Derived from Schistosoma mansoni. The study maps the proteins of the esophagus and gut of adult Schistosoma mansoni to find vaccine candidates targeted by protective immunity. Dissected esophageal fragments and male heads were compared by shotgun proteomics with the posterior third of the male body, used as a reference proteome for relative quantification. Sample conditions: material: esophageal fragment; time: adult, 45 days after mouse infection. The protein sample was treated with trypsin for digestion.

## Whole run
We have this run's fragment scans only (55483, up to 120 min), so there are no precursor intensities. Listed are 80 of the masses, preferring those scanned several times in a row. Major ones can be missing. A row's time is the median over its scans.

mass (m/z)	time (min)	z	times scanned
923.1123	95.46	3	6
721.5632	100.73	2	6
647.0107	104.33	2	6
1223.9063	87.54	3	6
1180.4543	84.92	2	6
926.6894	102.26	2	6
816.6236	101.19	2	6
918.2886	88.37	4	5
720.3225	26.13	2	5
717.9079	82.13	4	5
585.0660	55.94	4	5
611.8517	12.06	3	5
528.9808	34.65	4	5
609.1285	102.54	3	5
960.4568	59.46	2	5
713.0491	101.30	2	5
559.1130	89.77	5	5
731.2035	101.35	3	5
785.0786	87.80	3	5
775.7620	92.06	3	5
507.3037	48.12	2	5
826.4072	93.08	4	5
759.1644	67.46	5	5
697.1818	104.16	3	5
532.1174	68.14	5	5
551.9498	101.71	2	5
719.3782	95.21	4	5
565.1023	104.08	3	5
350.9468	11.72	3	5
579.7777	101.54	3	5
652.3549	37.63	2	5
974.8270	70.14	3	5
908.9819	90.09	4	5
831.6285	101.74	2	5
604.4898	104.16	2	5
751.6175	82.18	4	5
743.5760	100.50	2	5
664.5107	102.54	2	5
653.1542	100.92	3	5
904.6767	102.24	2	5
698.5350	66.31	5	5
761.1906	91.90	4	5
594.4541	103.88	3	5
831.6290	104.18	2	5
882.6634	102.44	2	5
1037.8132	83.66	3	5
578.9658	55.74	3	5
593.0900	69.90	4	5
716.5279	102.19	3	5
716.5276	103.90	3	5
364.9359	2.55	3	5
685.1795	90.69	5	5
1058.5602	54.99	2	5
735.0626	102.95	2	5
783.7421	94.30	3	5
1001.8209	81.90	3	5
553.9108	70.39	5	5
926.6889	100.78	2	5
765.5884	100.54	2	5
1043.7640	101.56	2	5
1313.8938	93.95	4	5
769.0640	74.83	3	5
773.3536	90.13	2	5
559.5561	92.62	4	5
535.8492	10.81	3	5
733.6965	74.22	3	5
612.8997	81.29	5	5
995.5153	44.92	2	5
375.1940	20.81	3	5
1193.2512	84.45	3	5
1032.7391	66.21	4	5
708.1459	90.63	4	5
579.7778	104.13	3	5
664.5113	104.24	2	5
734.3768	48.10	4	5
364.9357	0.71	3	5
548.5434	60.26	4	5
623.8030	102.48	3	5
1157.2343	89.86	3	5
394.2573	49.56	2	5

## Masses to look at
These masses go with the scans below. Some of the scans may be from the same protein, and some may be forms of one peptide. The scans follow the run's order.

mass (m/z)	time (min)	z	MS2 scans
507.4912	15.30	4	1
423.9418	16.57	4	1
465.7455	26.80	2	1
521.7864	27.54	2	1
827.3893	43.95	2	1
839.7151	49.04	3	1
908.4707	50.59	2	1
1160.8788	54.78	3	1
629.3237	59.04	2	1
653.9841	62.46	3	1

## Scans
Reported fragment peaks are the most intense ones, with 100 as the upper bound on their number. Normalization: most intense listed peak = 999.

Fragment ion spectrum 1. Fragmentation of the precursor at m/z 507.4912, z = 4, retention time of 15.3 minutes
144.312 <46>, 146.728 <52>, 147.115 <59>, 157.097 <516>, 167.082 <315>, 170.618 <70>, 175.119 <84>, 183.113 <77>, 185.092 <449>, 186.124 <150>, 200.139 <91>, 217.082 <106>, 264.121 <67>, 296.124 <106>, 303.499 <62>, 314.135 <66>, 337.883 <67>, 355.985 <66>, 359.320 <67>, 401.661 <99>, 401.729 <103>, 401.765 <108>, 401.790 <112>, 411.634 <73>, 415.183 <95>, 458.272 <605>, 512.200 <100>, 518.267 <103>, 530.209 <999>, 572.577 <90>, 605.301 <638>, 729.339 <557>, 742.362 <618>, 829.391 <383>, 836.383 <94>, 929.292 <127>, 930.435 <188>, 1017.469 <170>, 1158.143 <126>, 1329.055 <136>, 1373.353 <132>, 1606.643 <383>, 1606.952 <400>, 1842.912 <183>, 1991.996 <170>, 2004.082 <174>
Sequence: AKPSETDPSPSTSHSTNQR
Est. probability: 99%
Labelled peaks:
175.119 → y1
518.267 → y4
605.301 → y5
742.362 → y6
829.391 → y7
930.435 → y8
1017.469 → y9
200.139 → b2
729.339 → b7
183.113 → b2-NH3
296.124 → int(PSE-H2O)
314.135 → int(PSE)
415.183 → int(PSET)
530.209 → int(PSETD)

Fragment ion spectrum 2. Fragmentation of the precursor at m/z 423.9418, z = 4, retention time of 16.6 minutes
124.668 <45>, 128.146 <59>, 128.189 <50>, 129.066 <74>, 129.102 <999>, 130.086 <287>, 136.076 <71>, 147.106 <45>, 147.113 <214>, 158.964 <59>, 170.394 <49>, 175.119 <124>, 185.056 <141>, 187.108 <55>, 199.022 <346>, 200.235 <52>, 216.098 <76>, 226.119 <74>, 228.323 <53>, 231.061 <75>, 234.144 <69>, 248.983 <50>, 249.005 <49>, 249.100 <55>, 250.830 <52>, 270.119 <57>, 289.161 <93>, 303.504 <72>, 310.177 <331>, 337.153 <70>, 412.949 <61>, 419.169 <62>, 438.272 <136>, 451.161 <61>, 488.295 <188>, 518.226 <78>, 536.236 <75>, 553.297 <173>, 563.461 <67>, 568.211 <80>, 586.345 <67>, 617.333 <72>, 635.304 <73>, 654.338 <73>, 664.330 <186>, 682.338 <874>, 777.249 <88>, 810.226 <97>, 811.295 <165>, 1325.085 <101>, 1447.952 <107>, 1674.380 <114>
Sequence: TNEHSNNDVEDKYK
Est. probability: 90%
Labelled peaks:
147.113 → y1
310.177 → y2
438.272 → y3
553.297 → y4
682.338 → y5
216.098 → b2
129.102 → y1-H2O
130.086 → y1-NH3
664.330 → y5-H2O
536.236 → int(EDKY)
136.076 → immonium Y

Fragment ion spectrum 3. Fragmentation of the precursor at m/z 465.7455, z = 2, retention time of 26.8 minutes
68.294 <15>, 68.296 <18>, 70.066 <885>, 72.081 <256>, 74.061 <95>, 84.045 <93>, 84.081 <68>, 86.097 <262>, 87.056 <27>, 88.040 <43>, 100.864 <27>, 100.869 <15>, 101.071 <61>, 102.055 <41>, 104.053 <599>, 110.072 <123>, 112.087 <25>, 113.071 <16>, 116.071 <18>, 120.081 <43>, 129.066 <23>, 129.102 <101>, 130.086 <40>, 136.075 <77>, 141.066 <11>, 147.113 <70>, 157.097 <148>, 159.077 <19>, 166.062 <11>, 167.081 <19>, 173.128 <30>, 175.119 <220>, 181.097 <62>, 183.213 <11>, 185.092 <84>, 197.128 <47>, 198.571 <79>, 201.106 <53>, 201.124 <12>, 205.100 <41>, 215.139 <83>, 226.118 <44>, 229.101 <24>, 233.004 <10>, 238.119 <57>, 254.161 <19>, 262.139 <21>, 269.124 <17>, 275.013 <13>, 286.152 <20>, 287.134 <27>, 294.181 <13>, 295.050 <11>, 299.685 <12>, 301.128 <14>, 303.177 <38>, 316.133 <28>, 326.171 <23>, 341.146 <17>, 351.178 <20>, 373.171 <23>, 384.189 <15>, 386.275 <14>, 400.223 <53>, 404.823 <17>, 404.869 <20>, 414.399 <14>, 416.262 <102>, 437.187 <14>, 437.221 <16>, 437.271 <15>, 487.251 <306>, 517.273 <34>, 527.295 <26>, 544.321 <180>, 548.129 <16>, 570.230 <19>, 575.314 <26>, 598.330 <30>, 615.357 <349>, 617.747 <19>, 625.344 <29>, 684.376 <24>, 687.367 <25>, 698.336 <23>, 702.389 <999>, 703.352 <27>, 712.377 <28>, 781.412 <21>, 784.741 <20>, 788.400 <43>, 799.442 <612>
Sequence: MPSAQLQR
Est. probability: 99%
Labelled peaks:
175.119 → y1
303.177 → y2
416.262 → y3
544.321 → y4
615.357 → y5
702.389 → y6
799.442 → y7
400.223 → y7++
229.101 → b2
316.133 → b3
286.152 → y2-NH3
527.295 → y4-NH3
598.330 → y5-NH3
684.376 → y6-H2O
201.106 → a2
141.066 → int(SA-H2O)
157.097 → int(PS-CO)
159.077 → int(SA)
167.081 → int(PS-H2O)
185.092 → int(PS)
269.124 → int(SAQ-H2O)
287.134 → int(SAQ)
384.189 → int(PSAQ)
70.066 → immonium P
84.045 → immonium Q-NH3
86.097 → immonium L/I
101.071 → immonium Q
104.053 → immonium M
112.087 → immonium R-NH3

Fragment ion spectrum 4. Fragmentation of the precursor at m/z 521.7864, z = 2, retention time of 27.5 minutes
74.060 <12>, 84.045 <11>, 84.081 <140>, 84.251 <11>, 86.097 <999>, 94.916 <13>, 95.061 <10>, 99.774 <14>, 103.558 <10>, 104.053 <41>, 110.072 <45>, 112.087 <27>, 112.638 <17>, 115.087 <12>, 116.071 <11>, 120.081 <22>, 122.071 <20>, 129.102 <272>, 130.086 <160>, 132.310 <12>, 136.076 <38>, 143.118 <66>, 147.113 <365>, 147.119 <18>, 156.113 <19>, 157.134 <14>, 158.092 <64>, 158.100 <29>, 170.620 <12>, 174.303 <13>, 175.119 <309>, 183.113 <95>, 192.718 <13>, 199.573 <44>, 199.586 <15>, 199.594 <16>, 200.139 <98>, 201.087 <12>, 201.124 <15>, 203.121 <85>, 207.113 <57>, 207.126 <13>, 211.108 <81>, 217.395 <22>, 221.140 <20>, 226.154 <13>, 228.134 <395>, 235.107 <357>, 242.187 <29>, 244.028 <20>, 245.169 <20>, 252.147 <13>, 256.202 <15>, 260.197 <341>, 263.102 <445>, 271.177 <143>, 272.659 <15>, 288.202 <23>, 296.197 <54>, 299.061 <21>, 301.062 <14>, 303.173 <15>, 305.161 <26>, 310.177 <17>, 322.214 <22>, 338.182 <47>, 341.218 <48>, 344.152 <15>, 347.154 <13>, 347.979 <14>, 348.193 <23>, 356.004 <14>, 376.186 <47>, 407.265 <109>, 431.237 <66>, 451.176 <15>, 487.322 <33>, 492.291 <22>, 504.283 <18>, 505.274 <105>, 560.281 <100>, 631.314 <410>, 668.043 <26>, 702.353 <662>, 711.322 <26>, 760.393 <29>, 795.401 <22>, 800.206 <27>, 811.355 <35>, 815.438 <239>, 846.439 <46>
Sequence: LNIAAEQQR
Est. probability: 99%
Labelled peaks:
175.119 → y1
431.237 → y3
560.281 → y4
631.314 → y5
702.353 → y6
815.438 → y7
228.134 → b2
341.218 → b3
158.092 → y1-NH3
211.108 → b2-NH3
200.139 → a2
201.087 → int(AE)
84.045 → immonium E-H2O
86.097 → immonium L/I
112.087 → immonium R-NH3

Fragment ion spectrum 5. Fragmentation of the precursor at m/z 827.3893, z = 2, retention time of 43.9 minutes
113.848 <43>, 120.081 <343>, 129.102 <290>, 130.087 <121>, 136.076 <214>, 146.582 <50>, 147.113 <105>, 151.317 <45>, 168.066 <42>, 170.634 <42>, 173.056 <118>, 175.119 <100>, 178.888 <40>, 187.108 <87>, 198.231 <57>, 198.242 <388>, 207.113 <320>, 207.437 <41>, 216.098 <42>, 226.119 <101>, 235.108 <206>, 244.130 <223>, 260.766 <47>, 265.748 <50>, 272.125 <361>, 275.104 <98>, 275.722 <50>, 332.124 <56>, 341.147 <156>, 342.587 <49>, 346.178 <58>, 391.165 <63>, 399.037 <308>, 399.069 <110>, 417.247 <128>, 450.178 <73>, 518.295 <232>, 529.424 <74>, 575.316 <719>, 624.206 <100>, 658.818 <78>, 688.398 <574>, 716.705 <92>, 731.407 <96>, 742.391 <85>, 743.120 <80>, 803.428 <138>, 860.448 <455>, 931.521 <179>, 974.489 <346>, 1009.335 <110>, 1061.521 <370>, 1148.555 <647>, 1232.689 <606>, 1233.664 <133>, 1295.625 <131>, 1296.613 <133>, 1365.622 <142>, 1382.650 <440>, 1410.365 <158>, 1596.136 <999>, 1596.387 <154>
Sequence: DGVSFSSNGDLGTGNVK
Est. probability: 99%
Labelled peaks:
147.113 → y1
417.247 → y4
518.295 → y5
575.316 → y6
688.398 → y7
803.428 → y8
860.448 → y9
974.489 → y10
1061.521 → y11
1148.555 → y12
1295.625 → y13
1382.650 → y14
173.056 → b2
272.125 → b3
129.102 → y1-H2O
130.087 → y1-NH3
1365.622 → y14-NH3
341.147 → b4-H2O
244.130 → a3
187.108 → int(VS)
207.113 → int(SF-CO)
216.098 → int(GTG)
235.108 → int(SF)
120.081 → immonium F

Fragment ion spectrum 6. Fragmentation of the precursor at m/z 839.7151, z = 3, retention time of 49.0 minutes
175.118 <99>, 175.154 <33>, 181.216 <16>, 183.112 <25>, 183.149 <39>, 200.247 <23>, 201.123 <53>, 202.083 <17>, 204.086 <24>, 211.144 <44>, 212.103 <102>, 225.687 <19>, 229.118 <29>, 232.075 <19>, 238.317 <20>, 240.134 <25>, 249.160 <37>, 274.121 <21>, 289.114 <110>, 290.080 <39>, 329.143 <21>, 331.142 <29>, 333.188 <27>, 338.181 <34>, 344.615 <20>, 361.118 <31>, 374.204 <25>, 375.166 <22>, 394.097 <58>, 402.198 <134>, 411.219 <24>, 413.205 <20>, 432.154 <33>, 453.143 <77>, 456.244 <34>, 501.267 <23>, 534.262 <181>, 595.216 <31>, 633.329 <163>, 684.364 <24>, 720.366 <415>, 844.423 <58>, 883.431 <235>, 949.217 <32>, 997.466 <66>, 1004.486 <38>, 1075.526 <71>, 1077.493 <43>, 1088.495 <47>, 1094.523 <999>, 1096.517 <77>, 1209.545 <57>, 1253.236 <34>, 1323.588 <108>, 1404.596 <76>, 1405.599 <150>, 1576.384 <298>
Sequence: SSNLVAAC(+57.02)EYVNDPNYSVNSASR
Est. probability: 99%
Labelled peaks:
175.118 → y1
333.188 → y3
534.262 → y5
633.329 → y6
720.366 → y7
883.431 → y8
997.466 → y9
1094.523 → y10
1209.545 → y11
1323.588 → y12
289.114 → b3
402.198 → b4
501.267 → b5
1077.493 → y10-NH3
1405.599 → b13-H2O
374.204 → a4
202.083 → int(SN)
212.103 → int(PN)
232.075 → int(AC(+57.02))
290.080 → int(C(+57.02)E)
329.143 → int(VND)
361.118 → int(AC(+57.02)E)
375.166 → int(PNY)
432.154 → int(AAC(+57.02)E)
453.143 → int(C(+57.02)EY)

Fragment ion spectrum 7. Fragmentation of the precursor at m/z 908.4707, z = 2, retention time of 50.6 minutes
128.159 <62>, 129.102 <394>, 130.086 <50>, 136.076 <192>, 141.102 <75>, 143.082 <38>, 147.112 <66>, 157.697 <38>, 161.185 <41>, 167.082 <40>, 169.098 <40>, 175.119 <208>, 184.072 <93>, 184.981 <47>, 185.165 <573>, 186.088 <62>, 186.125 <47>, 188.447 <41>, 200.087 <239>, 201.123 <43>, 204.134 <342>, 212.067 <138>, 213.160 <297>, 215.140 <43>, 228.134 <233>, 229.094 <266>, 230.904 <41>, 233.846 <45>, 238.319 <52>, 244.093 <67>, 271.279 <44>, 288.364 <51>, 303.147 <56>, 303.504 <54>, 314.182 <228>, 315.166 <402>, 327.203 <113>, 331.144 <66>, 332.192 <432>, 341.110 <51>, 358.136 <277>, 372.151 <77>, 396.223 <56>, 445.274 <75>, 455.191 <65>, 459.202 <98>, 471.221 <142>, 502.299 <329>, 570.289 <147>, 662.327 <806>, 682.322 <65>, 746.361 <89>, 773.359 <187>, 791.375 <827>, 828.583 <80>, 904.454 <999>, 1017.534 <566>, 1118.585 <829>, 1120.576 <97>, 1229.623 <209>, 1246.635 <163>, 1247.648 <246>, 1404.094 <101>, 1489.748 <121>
Sequence: VLNNEQTLLEC(+57.02)GIQGK
Est. probability: 99%
Labelled peaks:
147.112 → y1
204.134 → y2
332.192 → y3
445.274 → y4
502.299 → y5
662.327 → y6
791.375 → y7
904.454 → y8
1017.534 → y9
1118.585 → y10
1246.635 → y11
213.160 → b2
327.203 → b3
570.289 → b5
129.102 → y1-H2O
130.086 → y1-NH3
186.125 → y2-H2O
314.182 → y3-H2O
315.166 → y3-NH3
773.359 → y7-H2O
1229.623 → y11-NH3
185.165 → a2
186.088 → int(QG)
215.140 → int(TL)
228.134 → int(LN)
229.094 → int(NN)
244.093 → int(NE)
331.144 → int(C(+57.02)GI)
358.136 → int(NNE)
372.151 → int(NEQ)
459.202 → int(C(+57.02)GIQ)
471.221 → int(LNNE)
1247.648 → y11 13C

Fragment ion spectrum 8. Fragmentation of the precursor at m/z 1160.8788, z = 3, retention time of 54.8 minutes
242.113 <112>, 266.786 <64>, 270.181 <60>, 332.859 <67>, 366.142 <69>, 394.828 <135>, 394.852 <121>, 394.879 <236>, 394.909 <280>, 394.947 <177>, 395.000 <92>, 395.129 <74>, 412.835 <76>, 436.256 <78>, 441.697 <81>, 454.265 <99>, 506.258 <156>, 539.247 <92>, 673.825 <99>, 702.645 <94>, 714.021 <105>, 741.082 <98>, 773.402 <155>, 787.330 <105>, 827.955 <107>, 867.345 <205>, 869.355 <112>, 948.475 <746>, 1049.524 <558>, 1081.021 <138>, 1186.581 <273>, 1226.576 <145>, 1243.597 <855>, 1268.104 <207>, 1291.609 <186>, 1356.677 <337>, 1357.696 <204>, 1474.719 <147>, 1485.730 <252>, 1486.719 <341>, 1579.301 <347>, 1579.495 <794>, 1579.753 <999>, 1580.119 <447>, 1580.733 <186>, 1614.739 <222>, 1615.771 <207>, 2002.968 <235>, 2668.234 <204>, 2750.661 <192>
Sequence: IVGTTSEVC(+57.02)STVEDSSTLEEIGHTSQNIETTR
Est. probability: 90%
Labelled peaks:
506.258 → y4
948.475 → y8
1049.524 → y9
1186.581 → y10
1243.597 → y11
1356.677 → y12
1485.730 → y13
2002.968 → y18
270.181 → b3
1226.576 → y11-NH3
454.265 → b5-H2O

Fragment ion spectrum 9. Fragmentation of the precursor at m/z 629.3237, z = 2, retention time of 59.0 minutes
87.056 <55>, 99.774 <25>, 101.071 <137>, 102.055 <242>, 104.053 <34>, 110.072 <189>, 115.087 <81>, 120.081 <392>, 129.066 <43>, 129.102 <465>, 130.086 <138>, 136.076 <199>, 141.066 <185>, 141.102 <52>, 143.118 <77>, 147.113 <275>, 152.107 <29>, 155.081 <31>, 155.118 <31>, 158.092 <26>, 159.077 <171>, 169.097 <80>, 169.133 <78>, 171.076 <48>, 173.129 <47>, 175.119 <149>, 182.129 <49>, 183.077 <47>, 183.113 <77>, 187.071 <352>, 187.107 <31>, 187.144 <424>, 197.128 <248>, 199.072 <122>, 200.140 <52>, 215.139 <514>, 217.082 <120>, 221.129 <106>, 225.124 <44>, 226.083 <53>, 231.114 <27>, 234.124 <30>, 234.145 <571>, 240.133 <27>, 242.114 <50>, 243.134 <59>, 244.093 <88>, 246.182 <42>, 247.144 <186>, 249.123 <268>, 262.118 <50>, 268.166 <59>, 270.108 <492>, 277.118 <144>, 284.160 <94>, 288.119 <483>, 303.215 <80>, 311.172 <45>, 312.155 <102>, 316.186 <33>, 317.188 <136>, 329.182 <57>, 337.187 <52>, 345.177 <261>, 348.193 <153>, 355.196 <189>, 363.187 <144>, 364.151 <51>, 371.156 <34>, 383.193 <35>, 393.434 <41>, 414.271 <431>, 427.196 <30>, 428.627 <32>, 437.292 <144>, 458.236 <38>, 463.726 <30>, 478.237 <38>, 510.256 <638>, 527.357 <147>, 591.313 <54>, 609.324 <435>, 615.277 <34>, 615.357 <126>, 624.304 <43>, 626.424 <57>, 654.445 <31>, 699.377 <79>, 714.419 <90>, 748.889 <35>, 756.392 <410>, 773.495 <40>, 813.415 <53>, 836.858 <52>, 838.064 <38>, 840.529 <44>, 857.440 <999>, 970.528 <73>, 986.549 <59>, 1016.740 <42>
Sequence: ADTLTFVFESK
Est. probability: 99%
Labelled peaks:
147.113 → y1
234.145 → y2
363.187 → y3
510.256 → y4
609.324 → y5
756.392 → y6
857.440 → y7
970.528 → y8
187.071 → b2
288.119 → b3
129.102 → y1-H2O
130.086 → y1-NH3
345.177 → y3-H2O
591.313 → y5-H2O
270.108 → b3-H2O
383.193 → b4-H2O
159.077 → a2
187.144 → int(TL-CO)
197.128 → int(TL-H2O)
199.072 → int(DT-H2O)
215.139 → int(TL)
217.082 → int(DT)
221.129 → int(TF-CO)
231.114 → int(TF-H2O)
247.144 → int(FV)
249.123 → int(TF)
277.118 → int(FE)
316.186 → int(TLT)
348.193 → int(TFV)
364.151 → int(FES)
102.055 → immonium E
120.081 → immonium F
Looks chimeric with: ELENFVLPAVK/2 at m/z 629.86, with b2 243.134, y2 246.182, y4 414.271, y5 527.357, y6 626.424, y7 773.495

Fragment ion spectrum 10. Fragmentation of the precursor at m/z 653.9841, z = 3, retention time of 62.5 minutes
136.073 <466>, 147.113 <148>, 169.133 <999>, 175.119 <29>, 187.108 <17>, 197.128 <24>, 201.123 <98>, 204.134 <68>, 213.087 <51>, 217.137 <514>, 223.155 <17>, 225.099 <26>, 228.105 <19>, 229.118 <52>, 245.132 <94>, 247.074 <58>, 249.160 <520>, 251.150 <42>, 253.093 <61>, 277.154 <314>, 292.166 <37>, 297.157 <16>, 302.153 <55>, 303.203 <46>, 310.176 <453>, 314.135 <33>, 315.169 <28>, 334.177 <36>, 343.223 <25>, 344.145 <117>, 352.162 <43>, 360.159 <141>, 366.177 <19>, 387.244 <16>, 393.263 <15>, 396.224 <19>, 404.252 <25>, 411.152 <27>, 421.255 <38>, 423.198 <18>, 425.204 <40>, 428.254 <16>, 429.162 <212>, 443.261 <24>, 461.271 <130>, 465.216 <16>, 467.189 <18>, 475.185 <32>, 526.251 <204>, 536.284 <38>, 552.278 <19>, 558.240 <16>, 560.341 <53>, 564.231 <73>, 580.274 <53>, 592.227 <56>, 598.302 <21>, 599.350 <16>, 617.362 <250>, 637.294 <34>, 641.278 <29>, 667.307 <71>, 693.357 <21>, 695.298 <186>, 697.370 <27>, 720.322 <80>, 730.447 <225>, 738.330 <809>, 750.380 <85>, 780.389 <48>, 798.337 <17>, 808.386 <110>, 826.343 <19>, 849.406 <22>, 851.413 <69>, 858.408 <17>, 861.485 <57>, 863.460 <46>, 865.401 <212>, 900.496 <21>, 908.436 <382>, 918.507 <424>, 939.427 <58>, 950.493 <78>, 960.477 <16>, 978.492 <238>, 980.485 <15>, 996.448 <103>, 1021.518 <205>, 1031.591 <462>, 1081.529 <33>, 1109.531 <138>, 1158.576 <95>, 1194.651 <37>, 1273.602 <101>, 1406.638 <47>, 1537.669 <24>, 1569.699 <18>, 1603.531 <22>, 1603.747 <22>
Sequence: LMDLDVDHLGIPDTDYK
Est. probability: 99%
Labelled peaks:
147.113 → y1
310.176 → y2
425.204 → y3
526.251 → y4
641.278 → y5
738.330 → y6
851.413 → y7
908.436 → y8
1021.518 → y9
1158.576 → y10
1273.602 → y11
858.408 → y15++
245.132 → b2
360.159 → b3
939.427 → b8
1109.531 → b10
292.166 → y2-H2O
720.322 → y6-H2O
849.406 → y15-H2O++
217.137 → a2
1081.529 → a10
314.135 → int(PDT)
344.145 → int(DLD)
352.162 → int(VDH)
366.177 → int(DHL)
421.255 → int(HLGI)
423.198 → int(DHLG)
429.162 → int(PDTD)
467.189 → int(DVDH)
475.185 → int(MDLD)
592.227 → int(PDTDY)
Looks chimeric with: IYLGMLGVGTVGK/2 at m/z 654.37, with y2 204.134, b2 277.154, y3 303.203, y4 404.252, y5 461.271, y6 560.341, y7 617.362, y8 730.447, y9 861.485, y10 918.507, y11 1031.591, y12 1194.651

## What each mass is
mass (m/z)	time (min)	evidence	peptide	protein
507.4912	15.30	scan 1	AKPSETDPSPSTSHSTNQR	Putative scythe/bat3 (A0A3Q0KKY7)
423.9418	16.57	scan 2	TNEHSNNDVEDKYK	Putative scythe/bat3 (A0A3Q0KKY7)
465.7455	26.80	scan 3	MPSAQLQR	DNA sliding clamp PCNA (A0A3Q0KFE4)
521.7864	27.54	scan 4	LNIAAEQQR	Putative scythe/bat3 (A0A3Q0KKY7)
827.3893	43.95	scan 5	DGVSFSSNGDLGTGNVK	DNA sliding clamp PCNA (A0A3Q0KFE4)
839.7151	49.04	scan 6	SSNLVAAC(+57.02)EYVNDPNYSVNSASR	Putative scythe/bat3 (A0A3Q0KKY7)
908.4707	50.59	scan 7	VLNNEQTLLEC(+57.02)GIQGK	Putative scythe/bat3 (A0A3Q0KKY7)
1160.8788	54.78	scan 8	IVGTTSEVC(+57.02)STVEDSSTLEEIGHTSQNIETTR	Putative scythe/bat3 (A0A3Q0KKY7)
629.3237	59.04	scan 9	ADTLTFVFESK	DNA sliding clamp PCNA (A0A3Q0KFE4)
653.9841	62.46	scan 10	LMDLDVDHLGIPDTDYK	DNA sliding clamp PCNA (A0A3Q0KFE4)

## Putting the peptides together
- Scans 1, 2, 4, 6, 7 and 8: 6 peptides of Putative scythe/bat3 (A0A3Q0KKY7). These scans cover residues 36-44, 51-66, 187-205, 311-342, 850-872 and 1316-1329 of its 1385 residues.
- Scans 3, 5, 9 and 10: 4 peptides of DNA sliding clamp PCNA (A0A3Q0KFE4). These scans cover residues 96-106, 118-134, 139-146 and 165-181 of its 260 residues.